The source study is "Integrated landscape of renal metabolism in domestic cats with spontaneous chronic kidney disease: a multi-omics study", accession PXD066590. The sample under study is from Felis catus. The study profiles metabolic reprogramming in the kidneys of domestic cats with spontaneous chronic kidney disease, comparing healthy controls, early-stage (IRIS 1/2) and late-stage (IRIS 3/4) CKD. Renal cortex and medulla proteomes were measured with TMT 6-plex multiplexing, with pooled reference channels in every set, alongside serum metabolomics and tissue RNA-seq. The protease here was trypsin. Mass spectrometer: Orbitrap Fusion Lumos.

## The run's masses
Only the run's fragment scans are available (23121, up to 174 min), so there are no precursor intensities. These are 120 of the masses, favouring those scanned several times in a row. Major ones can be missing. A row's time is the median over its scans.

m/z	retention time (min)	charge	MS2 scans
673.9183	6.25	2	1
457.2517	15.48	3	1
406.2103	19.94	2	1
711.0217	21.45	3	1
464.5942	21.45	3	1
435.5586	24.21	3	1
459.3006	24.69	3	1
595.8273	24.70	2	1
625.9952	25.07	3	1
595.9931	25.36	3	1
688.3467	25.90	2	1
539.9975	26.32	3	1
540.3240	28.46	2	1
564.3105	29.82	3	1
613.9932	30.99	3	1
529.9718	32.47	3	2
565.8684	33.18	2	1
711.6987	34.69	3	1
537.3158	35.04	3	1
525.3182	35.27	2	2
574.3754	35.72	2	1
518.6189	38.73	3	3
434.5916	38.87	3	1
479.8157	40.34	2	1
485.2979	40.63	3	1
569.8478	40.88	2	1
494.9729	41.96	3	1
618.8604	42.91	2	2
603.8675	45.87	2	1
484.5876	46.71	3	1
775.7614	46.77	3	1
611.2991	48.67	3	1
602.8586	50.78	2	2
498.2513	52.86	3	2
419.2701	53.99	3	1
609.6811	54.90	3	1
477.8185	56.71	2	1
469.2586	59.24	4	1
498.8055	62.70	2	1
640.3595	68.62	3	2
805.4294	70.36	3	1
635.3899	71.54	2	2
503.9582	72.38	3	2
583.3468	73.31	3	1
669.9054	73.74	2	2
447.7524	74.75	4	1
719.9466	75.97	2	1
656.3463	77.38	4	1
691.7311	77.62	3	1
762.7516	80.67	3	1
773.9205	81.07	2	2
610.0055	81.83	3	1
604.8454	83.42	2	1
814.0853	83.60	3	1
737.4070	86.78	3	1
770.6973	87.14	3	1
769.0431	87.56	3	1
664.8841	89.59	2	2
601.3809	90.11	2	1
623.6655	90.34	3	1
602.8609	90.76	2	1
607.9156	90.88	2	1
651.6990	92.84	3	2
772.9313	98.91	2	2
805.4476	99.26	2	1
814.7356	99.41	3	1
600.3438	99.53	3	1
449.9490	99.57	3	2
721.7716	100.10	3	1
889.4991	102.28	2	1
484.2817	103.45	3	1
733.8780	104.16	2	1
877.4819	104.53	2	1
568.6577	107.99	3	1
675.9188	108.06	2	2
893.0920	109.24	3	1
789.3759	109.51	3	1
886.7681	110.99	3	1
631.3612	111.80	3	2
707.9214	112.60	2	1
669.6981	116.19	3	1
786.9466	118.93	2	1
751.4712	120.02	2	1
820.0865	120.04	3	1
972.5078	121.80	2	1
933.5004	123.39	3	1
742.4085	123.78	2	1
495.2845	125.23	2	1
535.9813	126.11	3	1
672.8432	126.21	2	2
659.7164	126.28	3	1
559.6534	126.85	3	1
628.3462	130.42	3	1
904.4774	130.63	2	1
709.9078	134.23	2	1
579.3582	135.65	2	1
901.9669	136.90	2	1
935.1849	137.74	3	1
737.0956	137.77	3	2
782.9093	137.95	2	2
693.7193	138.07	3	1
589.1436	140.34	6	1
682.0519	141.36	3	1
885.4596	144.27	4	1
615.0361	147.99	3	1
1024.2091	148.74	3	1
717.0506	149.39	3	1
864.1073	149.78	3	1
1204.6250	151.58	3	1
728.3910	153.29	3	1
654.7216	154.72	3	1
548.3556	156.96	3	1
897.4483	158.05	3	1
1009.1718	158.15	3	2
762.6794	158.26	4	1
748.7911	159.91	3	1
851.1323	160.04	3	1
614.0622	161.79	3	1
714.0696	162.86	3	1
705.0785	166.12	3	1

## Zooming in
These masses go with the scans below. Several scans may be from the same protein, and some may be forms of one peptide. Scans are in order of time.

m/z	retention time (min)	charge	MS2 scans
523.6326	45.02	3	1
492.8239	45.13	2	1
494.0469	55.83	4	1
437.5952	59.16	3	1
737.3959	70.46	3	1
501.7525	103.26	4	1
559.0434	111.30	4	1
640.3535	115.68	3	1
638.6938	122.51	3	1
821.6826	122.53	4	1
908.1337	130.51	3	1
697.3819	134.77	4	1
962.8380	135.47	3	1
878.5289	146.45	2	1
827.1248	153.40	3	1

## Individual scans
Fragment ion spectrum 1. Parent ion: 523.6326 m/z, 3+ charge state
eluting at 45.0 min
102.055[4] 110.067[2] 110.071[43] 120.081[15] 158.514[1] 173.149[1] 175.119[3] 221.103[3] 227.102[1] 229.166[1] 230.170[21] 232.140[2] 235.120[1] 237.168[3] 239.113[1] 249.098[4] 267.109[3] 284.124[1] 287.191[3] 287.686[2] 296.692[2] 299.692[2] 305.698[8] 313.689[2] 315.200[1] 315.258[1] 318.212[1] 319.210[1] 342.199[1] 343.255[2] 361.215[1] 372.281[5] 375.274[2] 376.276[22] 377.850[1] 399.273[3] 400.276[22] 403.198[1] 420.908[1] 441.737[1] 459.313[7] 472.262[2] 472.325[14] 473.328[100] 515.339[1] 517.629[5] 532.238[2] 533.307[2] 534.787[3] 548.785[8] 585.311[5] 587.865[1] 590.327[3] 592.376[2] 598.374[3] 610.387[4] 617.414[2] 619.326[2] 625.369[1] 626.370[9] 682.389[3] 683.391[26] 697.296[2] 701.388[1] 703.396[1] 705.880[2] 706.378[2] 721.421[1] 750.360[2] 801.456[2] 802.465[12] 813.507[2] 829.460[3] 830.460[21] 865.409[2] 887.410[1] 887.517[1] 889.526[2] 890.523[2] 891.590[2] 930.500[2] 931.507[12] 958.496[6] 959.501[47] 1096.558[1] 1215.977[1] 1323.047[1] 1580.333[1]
Peptide matches:
- [+229.1629]-GLPEGFEHPK[+229.1629] | very strong
Identified fragments: y2 (473.328), b7 (959.501), imm. H (110.071), b5 (683.391), y1 (376.276), b2 (400.276), intact tag (230.170), b6 (830.460), imm. F (120.081), a6 (802.465), a7 (931.507), b4 (626.370), b8^2 (548.785), y3^2 (305.698), y8^2 (585.311), a2 (372.281), precursor-H2O^3 (517.629), y3 (610.387), imm. E (102.055), internal-EH-H2O (249.098), b1 (287.191), y2^2 (237.168), a4 (598.374), internal-EH (267.109), internal-PEGFEH (697.296), y6^2 (472.262), y3-H2O (592.376), internal-PEG (284.124), b8 (1096.558), internal-PE (227.102), y4-H2O (721.421), internal-EH-CO (239.113), internal-HP (235.120), y4-H2O^2 (361.215)

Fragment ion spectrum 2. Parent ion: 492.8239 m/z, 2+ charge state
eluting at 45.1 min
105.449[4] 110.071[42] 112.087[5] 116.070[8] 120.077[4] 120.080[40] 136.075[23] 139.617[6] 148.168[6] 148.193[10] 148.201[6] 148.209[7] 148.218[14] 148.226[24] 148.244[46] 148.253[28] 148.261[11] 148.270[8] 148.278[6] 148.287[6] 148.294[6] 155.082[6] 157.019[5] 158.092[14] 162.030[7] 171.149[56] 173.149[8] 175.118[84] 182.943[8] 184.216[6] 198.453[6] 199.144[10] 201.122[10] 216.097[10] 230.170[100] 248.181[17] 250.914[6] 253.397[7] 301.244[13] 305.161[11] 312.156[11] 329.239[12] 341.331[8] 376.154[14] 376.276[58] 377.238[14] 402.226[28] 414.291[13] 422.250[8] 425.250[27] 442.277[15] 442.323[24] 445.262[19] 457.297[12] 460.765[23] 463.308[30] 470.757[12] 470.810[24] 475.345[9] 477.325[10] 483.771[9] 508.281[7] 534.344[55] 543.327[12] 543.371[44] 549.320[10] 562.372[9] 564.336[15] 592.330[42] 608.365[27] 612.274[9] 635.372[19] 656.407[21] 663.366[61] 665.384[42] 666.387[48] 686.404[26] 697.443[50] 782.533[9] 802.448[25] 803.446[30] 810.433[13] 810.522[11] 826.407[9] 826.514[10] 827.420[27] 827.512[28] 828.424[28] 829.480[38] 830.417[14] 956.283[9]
Peptide matches:
- [+229.1629]-VITPGIR | strong
Identified fragments: intact tag (230.170), y1 (175.118), b5 (697.443), b3 (543.371), y4-NH3 (425.250), b2 (442.323), y6 (656.407), y4 (442.277), y1-NH3 (158.092), a1 (301.244), y5 (543.327), b1 (329.239), b6 (810.522), a6 (782.533), imm. R-NH3 (112.087)

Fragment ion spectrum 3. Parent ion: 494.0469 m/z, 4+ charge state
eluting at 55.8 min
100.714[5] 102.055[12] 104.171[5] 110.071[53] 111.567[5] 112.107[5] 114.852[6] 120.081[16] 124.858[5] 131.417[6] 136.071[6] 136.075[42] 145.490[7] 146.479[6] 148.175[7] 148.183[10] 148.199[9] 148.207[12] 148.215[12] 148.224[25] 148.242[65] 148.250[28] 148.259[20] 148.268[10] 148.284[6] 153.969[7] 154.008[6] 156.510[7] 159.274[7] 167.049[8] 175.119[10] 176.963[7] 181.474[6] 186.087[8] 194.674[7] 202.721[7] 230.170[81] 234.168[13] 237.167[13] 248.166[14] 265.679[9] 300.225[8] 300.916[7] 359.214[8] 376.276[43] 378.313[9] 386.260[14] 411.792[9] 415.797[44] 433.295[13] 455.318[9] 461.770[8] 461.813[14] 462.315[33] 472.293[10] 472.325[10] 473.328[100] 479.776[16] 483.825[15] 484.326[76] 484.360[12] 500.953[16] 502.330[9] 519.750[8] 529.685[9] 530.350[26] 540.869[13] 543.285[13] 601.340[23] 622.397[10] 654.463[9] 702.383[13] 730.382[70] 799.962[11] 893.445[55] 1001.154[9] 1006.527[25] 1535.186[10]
Peptide matches:
- [+229.1629]-EIEEYIHK[+229.1629]PK[+229.1629] | very strong
Identified fragments: y2 (473.328), intact tag (230.170), y4^2 (484.326), b4 (730.382), b5 (893.445), imm. H (110.071), y3^2 (415.797), y1 (376.276), imm. Y (136.075), b6 (1006.527), b3 (601.340), b8^3 (500.953), y2^2 (237.167), y5^2 (540.869), a4 (702.383), imm. E (102.055), y6^2 (622.397), b2 (472.293), y2-H2O (455.318), b1 (359.214)

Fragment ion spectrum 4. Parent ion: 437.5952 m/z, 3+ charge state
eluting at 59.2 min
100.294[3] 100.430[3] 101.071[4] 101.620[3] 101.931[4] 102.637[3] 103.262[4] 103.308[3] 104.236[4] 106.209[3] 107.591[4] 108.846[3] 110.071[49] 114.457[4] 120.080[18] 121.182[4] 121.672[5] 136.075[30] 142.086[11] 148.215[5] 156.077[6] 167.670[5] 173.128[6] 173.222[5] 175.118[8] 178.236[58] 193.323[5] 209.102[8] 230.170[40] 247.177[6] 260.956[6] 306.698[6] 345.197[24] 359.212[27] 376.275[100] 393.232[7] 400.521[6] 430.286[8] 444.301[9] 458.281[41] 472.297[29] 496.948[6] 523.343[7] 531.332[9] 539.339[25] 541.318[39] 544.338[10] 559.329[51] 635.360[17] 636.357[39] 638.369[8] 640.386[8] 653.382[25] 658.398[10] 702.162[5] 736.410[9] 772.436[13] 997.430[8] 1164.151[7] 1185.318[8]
Peptide matches:
- [+229.1629]-DLTVNYK[+229.1629] | very strong
Identified fragments: y1 (376.275), b3 (559.329), b2 (458.281), intact tag (230.170), b3-H2O (541.318), y3-NH3 (636.357), imm. Y (136.075), y2 (539.339), y3 (653.382), b1 (345.197), b5 (772.436), b4 (658.398), a3 (531.332), a2 (430.286), b4-H2O (640.386)

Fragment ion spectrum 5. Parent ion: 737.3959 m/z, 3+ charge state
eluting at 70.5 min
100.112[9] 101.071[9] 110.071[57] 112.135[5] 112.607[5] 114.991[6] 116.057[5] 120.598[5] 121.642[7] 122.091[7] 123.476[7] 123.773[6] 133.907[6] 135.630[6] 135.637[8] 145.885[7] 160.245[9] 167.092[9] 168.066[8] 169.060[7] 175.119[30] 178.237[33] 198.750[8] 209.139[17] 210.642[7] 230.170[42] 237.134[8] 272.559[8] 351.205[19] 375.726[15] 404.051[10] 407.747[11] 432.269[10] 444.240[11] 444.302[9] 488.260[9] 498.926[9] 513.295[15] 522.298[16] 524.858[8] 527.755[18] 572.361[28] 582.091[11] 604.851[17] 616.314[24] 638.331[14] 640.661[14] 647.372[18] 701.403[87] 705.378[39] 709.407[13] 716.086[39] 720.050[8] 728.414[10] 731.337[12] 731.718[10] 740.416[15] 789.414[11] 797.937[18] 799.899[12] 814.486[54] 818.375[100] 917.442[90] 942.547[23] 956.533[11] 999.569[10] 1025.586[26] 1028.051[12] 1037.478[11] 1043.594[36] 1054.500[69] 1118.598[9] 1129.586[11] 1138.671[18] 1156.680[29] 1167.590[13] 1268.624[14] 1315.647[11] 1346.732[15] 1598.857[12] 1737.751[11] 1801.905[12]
Peptide matches:
- [+229.1629]-TLQELQTLHVSDQNAQR | very strong
Identified fragments: y7 (818.375), y8 (917.442), b4 (701.403), y9 (1054.500), imm. H (110.071), b5 (814.486), intact tag (230.170), b7 (1043.594), y1 (175.119), b8 (1156.680), b3 (572.361), b7-H2O (1025.586), y5 (616.314), b6 (942.547), b12^2 (797.937), y9^2 (527.755), b8-H2O (1138.671), b9^2 (647.372), internal-HV-CO (209.139), b11^2 (740.416), y11 (1268.624), y10 (1167.590), y6 (731.337), b12-NH3^2 (789.414), y9-NH3 (1037.478), precursor-NH3^3 (731.718), b2 (444.302), y4 (488.260), imm. Q (101.071), internal-HV (237.134)

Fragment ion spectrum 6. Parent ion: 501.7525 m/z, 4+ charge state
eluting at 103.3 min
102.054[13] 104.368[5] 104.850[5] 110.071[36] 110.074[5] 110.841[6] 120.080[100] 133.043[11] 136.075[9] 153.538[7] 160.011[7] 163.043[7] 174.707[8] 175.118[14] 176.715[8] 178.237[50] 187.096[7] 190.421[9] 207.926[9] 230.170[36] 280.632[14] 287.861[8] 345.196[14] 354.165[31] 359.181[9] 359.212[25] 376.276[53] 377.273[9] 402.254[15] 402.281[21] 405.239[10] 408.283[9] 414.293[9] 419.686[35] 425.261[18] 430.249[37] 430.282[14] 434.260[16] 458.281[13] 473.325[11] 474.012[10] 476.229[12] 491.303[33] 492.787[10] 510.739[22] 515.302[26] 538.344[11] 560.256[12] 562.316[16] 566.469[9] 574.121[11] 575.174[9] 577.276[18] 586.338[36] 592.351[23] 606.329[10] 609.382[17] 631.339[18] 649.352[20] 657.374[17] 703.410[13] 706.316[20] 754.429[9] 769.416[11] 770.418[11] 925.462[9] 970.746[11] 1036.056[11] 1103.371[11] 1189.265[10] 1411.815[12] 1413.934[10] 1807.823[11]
Peptide matches:
- HDLGHFMLSC[+57.0215]LTTDK[+229.1629] | very strong
Identified fragments: imm. F (120.080), y1 (376.276), intact tag (230.170), imm. H (110.071), b7^2 (419.686), y2 (491.303), b6^2 (354.165), y3 (592.351), b9-H2O^2 (510.739), b5^2 (280.632), b8^2 (476.229), b5 (560.256), imm. C(cam) (133.043), y14-NH3^2 (925.462)

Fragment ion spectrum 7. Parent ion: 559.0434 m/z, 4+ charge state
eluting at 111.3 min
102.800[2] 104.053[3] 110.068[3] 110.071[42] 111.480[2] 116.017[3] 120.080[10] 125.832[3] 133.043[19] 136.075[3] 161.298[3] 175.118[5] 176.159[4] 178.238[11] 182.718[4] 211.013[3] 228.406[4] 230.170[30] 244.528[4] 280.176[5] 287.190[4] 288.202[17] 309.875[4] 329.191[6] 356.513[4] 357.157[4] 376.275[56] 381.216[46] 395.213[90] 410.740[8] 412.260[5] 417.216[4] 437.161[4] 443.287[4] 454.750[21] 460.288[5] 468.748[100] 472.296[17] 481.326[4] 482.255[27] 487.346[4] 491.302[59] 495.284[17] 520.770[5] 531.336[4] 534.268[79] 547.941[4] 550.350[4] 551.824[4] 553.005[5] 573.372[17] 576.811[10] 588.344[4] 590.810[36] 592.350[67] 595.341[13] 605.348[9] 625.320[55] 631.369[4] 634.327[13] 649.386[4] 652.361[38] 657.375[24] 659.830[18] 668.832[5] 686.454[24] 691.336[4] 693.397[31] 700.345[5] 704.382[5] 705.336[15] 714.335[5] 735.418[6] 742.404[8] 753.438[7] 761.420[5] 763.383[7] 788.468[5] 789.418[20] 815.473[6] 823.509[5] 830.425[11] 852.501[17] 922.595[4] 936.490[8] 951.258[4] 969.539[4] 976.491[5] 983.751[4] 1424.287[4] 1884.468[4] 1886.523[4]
Compared with scan 6, this peptide measures about 229.16 Da heavier. Recurring here: scan 6's y1, y2 and y3. Shifted by that mass, divided by the ion's charge: that scan's b5 to 789.418, b5^2 to 395.213, b6^2 to 468.748, b7^2 to 534.268, b8^2 to 590.810.
Peptide matches:
- [+229.1629]-HDLGHFMLSC[+57.0215]LTTDK[+229.1629] | very strong
Identified fragments: b6^2 (468.748), b5^2 (395.213), b7^2 (534.268), y3 (592.350), y2 (491.302), y1 (376.275), b9-H2O^2 (625.320), imm. H (110.071), b4 (652.361), b8^2 (590.810), y4 (693.397), intact tag (230.170), b2 (482.255), b5 (789.418), imm. C(cam) (133.043), b10-H2O^2 (705.336), b3 (595.341), b9^2 (634.327), imm. F (120.080), b6 (936.490), y5-H2O (788.468), a5 (761.420), b10^2 (714.335), b12^3 (547.941), b7^3 (356.513), imm. M (104.053)

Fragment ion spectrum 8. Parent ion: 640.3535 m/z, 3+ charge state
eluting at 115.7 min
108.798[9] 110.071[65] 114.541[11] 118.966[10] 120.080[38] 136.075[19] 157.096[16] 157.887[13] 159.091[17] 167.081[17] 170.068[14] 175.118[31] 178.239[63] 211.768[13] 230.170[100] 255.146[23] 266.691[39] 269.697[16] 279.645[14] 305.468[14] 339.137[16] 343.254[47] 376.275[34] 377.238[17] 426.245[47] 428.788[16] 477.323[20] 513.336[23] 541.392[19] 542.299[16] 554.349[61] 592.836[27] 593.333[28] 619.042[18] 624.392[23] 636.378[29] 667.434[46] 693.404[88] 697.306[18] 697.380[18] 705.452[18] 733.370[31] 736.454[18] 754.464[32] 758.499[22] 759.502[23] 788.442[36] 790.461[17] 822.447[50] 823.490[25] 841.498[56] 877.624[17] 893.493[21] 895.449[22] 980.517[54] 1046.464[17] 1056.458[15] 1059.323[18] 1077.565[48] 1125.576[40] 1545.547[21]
Peptide matches:
- [+229.1629]-LPNLSSPSAEGPLGPPR with an M+1 precursor | strong
Identified fragments: intact tag (230.170), y7 (693.404), b3 (554.349), b6 (841.498), y10 (980.517), y8 (822.447), y11 (1077.565), b1 (343.254), y4 (426.245), b4 (667.434), b5 (754.464), y1 (175.118), y6 (636.378), b6-H2O (823.490), y2-NH3 (255.146), b5-H2O (736.454)

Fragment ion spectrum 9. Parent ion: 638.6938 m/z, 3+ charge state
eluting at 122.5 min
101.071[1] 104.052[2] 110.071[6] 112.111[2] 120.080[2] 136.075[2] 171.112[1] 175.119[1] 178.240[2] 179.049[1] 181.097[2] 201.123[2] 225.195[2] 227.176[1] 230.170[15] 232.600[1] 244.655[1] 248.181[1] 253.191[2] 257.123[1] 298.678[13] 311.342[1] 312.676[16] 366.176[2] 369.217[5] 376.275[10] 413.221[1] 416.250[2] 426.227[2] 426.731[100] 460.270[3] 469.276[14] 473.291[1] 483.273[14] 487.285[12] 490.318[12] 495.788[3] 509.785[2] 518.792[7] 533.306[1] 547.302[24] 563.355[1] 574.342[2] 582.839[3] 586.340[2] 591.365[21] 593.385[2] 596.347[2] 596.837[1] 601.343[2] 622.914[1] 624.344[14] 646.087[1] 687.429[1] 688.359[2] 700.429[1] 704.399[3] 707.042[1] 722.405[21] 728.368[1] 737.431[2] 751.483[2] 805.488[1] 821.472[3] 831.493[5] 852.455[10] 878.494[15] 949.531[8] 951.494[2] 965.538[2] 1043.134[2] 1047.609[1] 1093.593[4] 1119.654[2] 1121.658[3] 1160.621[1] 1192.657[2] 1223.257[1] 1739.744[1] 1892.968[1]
Peptide matches:
- [+229.1629]-WAHLDIAGVMTNK[+229.1629] | very strong
Identified fragments: b5^2 (426.731), b8^2 (547.302), y3 (591.365), y4 (722.405), b3^2 (312.676), y6 (878.494), intact tag (230.170), b3 (624.344), b2-H2O (469.276), b6^2 (483.273), y2 (490.318), b2 (487.285), b5 (852.455), y1 (376.275), y7 (949.531), b7^2 (518.792), imm. H (110.071), b4^2 (369.217), b8 (1093.593), y5 (821.472), y4-H2O (704.399), b4 (737.431), imm. M (104.052), b6 (965.538), b7-H2O^2 (509.785), b1 (416.250), a3 (596.347), internal-HLD (366.176), y3-NH3 (574.342), b9 (1192.657), y9-NH3 (1160.621), y2-NH3 (473.291), b9^2 (596.837)

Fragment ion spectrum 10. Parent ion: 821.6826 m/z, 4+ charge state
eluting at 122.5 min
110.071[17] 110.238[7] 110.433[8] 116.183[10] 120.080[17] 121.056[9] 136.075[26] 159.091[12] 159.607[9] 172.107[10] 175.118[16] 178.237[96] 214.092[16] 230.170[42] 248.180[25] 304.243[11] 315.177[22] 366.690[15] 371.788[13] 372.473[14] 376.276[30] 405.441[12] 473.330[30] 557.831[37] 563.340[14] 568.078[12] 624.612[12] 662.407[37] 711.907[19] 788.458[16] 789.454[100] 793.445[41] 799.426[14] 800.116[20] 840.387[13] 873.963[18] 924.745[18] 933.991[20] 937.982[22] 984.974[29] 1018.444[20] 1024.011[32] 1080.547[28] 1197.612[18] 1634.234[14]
Peptide matches:
- [+229.1629]-YVAVMPPHIGDQPLTGAYSVTLDGRGPSR | strong
Identified fragments: intact tag (230.170), b5 (793.445), b4 (662.407), y20^2 (1024.011), y21^2 (1080.547), imm. Y (136.075), y18^2 (937.982), y6^2 (315.177), y17^2 (873.963), y23^2 (1197.612), imm. H (110.071), y1 (175.118), b3 (563.340)

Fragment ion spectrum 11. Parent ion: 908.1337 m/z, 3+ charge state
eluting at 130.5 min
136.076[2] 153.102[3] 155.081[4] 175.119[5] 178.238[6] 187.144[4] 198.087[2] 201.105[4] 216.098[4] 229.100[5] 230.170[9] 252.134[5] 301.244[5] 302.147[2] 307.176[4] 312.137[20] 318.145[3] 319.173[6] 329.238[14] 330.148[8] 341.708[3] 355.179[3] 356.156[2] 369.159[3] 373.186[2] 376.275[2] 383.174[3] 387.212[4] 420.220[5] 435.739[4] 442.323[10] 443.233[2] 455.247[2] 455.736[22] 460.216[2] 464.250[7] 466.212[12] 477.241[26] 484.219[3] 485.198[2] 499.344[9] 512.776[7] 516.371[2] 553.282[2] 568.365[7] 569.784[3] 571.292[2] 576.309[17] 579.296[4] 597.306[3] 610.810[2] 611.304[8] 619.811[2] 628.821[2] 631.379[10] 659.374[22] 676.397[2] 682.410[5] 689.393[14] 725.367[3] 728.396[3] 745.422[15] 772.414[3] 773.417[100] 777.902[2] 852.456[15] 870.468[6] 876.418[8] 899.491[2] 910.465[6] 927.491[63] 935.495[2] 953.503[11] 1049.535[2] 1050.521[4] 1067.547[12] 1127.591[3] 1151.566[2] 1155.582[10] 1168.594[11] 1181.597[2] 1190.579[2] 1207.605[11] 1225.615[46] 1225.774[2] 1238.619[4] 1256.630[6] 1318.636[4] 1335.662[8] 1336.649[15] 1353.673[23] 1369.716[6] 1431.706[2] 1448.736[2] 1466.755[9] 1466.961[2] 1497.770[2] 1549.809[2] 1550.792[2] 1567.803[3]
Peptide matches:
- [+229.1629]-VLGC[+57.0215]NPGPMTLQGTNTYLVGTGSR | very strong
Identified fragments: b5 (773.417), b7 (927.491), y12 (1225.615), y5 (477.241), y13 (1353.673), b4 (659.374), internal-PMT-H2O (312.137), y6 (576.309), y13-NH3 (1336.649), a5 (745.422), y8 (852.456), b1 (329.238), y7 (689.393), y10 (1067.547), y11 (1168.594), y12-H2O (1207.605), y9 (953.503), b2 (442.323), a4 (631.379), b9 (1155.582), y14 (1466.755), b3 (499.344), intact tag (230.170), internal-PMT (330.148), y13-H2O (1335.662), b10 (1256.630), b11 (1369.716), y3 (319.173), b6 (870.468), b7-NH3 (910.465), internal-PM (229.100), y1 (175.119), y4 (420.220), a1 (301.244), internal-PGP (252.134), internal-PM-CO (201.105), b10-H2O (1238.619), internal-PG (155.081), y10-NH3 (1050.521), internal-TN (216.098), y15 (1567.803), internal-PGPM (383.174), y14-NH3^2 (725.367), internal-PGPMTL (597.306), a9 (1127.591), internal-PGPMT (484.219), b12 (1497.770), y5-NH3 (460.216), y11-NH3 (1151.566), y9-H2O (935.495), a7 (899.491), y3-NH3 (302.147), internal-PMTL (443.233), imm. Y (136.076), y15-NH3 (1550.792), internal-PMTLQ (571.292), y10-H2O (1049.535), y14-H2O (1448.736), internal-TN-H2O (198.087)

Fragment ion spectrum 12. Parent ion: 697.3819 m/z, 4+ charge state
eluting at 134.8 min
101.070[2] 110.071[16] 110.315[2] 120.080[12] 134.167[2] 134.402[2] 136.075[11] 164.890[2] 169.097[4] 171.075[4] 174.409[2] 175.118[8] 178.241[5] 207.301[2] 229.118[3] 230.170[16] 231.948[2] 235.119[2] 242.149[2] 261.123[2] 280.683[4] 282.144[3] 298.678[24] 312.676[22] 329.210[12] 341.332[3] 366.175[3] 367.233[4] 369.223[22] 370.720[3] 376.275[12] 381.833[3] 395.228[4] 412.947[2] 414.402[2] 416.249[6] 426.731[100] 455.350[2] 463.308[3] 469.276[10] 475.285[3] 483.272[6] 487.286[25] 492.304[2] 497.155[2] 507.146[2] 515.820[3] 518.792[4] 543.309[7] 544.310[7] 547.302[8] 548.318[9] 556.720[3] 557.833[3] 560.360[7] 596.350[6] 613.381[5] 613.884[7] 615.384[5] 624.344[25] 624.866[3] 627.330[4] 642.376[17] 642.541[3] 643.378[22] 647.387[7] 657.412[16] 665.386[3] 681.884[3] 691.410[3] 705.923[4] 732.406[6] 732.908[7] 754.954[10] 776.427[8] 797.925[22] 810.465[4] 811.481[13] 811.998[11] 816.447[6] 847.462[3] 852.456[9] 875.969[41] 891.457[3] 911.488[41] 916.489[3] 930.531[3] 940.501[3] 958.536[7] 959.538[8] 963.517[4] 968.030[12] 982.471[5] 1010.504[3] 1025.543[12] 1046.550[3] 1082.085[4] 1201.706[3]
Against scan 9, this peptide measures about 872.44 Da heavier. The peaks in common include scan 9's b2, b3, b3^2, b5, b5^2, b6^2, b7^2 and b8^2.
Peptide matches:
- [+229.1629]-WAHLDIAGVMTNK[+229.1629]DEVPYLR | very strong
Identified fragments: b5^2 (426.731), y14^2 (911.488), y13^2 (875.969), b3 (624.344), b2 (487.286), b3^2 (312.676), y11^2 (797.925), intact tag (230.170), imm. H (110.071), y15^2 (968.030), y16^2 (1025.543), imm. Y (136.075), b2-H2O (469.276), y4 (548.318), b5 (852.456), b8^2 (547.302), y1 (175.118), y6 (776.427), y10^2 13C (732.908), y5 (647.387), y10^2 (732.406), b1 (416.249), a3 (596.350), b6^2 (483.272), y17^2 (1082.085), b7^2 (518.792), y9^2 (681.884), y12^2 (847.462), y7 (891.457), internal-LD (229.118), internal-HLD (366.175), y8^2 (624.866), internal-IAG (242.149), internal-PY (261.123)

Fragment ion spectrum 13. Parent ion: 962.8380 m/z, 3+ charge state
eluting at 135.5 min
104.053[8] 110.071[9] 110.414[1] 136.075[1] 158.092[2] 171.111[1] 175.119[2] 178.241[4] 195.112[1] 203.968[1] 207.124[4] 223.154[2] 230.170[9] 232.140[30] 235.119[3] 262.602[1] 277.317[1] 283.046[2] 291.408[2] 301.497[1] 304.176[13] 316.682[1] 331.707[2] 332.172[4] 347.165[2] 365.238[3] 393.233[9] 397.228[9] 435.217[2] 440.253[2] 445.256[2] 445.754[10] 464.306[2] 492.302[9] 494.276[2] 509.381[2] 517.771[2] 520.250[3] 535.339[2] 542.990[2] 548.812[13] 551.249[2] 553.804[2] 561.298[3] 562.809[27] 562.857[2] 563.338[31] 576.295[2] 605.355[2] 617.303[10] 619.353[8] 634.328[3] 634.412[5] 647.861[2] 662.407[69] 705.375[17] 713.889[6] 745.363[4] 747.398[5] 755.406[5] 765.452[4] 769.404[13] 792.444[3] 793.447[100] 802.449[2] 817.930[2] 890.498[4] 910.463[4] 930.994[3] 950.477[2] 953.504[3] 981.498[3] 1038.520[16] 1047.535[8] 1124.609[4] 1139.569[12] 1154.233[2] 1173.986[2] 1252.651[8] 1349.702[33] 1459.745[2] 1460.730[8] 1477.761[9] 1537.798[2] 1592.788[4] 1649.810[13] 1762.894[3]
Against scan 10, the neutral mass is about 397.21 Da lighter. Recurring here: scan 10's b3, b4, b5 and y1.
Peptide matches:
- [+229.1629]-YVAVMPPHIGDQPLTGAYSVTLDGR | very strong
Identified fragments: b5 (793.447), b4 (662.407), y13 (1349.702), b3 (563.338), y2 (232.140), b8^2 (562.809), b11^2 (705.375), y10 (1038.520), y16 (1649.810), b12^2 (769.404), y11 (1139.569), internal-PPHIGD (617.303), b2 (492.302), b1 (393.233), y14 (1477.761), imm. H (110.071), intact tag (230.170), imm. M (104.053), y20^2 (1047.535), b9^2 (619.353), y12 (1252.651), y14-NH3 (1460.730), a4 (634.412), y7 (747.398), a5 (765.452), b6 (890.498), y8 (910.463), y15 (1592.788), internal-PH-CO (207.124), b8 (1124.609), internal-PPH (332.172), y5 (561.298), a1 (365.238), y9 (981.498), y17 (1762.894), internal-PHIGD (520.250), b16^2 (953.504), internal-PH (235.119), b8-H2O^2 (553.804), internal-PPHI (445.256), y14-H2O (1459.745), b10^2 (647.861), a2 (464.306), y18^2 (950.477), y3 (347.165), b12 (1537.798), a3 (535.339), y1 (175.119), internal-QPLT (440.253), b13^2 (817.930), y1-NH3 (158.092), internal-PP (195.112), imm. Y (136.075), internal-VA (171.111)

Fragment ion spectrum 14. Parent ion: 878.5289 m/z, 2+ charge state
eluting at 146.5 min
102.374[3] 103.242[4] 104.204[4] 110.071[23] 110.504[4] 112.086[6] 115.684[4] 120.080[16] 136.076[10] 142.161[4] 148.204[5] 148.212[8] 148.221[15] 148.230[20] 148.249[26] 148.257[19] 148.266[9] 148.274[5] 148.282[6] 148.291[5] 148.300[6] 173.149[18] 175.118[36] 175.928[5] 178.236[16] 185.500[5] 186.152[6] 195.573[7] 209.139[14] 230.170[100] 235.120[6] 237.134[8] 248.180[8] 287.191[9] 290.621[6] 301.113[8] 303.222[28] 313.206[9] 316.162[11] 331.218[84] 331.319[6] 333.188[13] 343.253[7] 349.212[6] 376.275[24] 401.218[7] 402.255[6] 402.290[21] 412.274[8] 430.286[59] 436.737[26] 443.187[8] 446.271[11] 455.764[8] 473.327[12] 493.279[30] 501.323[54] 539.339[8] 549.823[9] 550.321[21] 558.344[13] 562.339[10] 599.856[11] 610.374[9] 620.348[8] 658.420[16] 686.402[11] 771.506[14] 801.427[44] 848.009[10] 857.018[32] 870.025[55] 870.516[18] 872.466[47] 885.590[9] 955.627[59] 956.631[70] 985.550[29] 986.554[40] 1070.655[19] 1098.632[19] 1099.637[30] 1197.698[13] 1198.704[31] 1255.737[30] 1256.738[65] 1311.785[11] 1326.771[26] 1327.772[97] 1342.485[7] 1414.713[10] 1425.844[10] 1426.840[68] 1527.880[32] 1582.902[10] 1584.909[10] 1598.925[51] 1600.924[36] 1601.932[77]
Peptide matches:
- [+229.1629]-TVAGQDAIIVLLGTR | very strong
Identified fragments: intact tag (230.170), b1 (331.218), y9 13C (956.631), y9 (955.627), b2 (430.286), b3 (501.323), b7 (872.466), b6 (801.427), y1 (175.118), y11 (1198.704), y12 (1255.737), b8 (985.550), a1 (303.222), y13 (1326.771), a2 (402.290), b9 (1098.632), y10 (1070.655), y6 (658.420), y7 (771.506), b4 (558.344), b10 (1197.698), y3 (333.188), a3 (473.327), y11^2 (599.856), y3-NH3 (316.162), b5 (686.402), y4 (446.271), y14 (1425.844), internal-GQD (301.113), b2-H2O (412.274), imm. R-NH3 (112.086)

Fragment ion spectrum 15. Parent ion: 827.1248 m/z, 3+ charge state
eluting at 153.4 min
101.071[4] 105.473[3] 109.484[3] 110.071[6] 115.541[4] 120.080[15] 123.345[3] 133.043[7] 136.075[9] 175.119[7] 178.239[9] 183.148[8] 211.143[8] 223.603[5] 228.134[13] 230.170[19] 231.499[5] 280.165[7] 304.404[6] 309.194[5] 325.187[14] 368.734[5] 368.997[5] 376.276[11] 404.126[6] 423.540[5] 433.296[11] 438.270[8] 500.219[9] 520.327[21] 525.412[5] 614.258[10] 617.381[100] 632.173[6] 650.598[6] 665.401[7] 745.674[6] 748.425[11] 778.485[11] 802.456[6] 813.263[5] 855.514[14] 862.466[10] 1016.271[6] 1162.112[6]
Peptide matches:
- LNLPINIVGLAPLC[+57.0215]ENMPSGK[+229.1629] | very strong
Identified fragments: y4 (617.381), y3 (520.327), intact tag (230.170), internal-NLP (325.187), b2 (228.134), b7 (778.485), y1 (376.276), y2 (433.296), y5 (748.425), internal-PLC[+57.0215]EN (614.258), y6 (862.466), internal-PLC[+57.0215]E (500.219), b4 (438.270), internal-LP (211.143), internal-LP-CO (183.148), imm. C(cam) (133.043), b6 (665.401), internal-C[+57.0215]EN (404.126), y4^2 (309.194)

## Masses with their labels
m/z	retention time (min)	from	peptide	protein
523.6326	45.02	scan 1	[+229.1629]-GLPEGFEHPK[+229.1629]	CBLIF
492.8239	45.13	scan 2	[+229.1629]-VITPGIR	APOB
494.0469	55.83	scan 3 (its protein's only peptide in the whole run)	[+229.1629]-EIEEYIHK[+229.1629]PK[+229.1629]	MTREX (rests on one peptide)
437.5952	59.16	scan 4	[+229.1629]-DLTVNYK[+229.1629]	CBLIF
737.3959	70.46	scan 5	[+229.1629]-TLQELQTLHVSDQNAQR	APOB
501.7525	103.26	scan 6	HDLGHFMLSC[+57.0215]LTTDK[+229.1629]	BLVRB
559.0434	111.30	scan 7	[+229.1629]-HDLGHFMLSC[+57.0215]LTTDK[+229.1629]	BLVRB
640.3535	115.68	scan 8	[+229.1629]-LPNLSSPSAEGPLGPPR with an M+1 precursor	TOM1
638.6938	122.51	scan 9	[+229.1629]-WAHLDIAGVMTNK[+229.1629]	LAP3
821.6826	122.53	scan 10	[+229.1629]-YVAVMPPHIGDQPLTGAYSVTLDGRGPSR	BLVRB
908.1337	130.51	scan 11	[+229.1629]-VLGC[+57.0215]NPGPMTLQGTNTYLVGTGSR	LACTB2
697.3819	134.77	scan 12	[+229.1629]-WAHLDIAGVMTNK[+229.1629]DEVPYLR	LAP3
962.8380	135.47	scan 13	[+229.1629]-YVAVMPPHIGDQPLTGAYSVTLDGR	BLVRB
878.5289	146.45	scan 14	[+229.1629]-TVAGQDAIIVLLGTR	BLVRB
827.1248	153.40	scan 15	LNLPINIVGLAPLC[+57.0215]ENMPSGK[+229.1629]	LAP3

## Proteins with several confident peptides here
- Scans 1 and 4: 2 peptides of FAD/NAD(P)-binding domain-containing protein (CBLIF, A0ABI7X8H4). These scans cover residues 233-242 and 331-337 of its 527 residues.
- Scans 2 and 5: 2 peptides of Vitellogenin domain-containing protein (APOB, A0ABI7X5H2). These scans cover residues 323-339 and 848-854 of its 4441 residues.
- Scans 6, 7, 10, 13 and 14: 4 peptides of NAD(P)-binding domain-containing protein (BLVRB, A0ABI8AMX9). These scans cover residues 86-100, 168-196 and 201-215 of its 228 residues.
- Scans 9, 12 and 15: 3 peptides of Cytosol aminopeptidase (LAP3, A0ABI7ZFA4). These scans cover residues 322-342 and 477-496 of its 519 residues.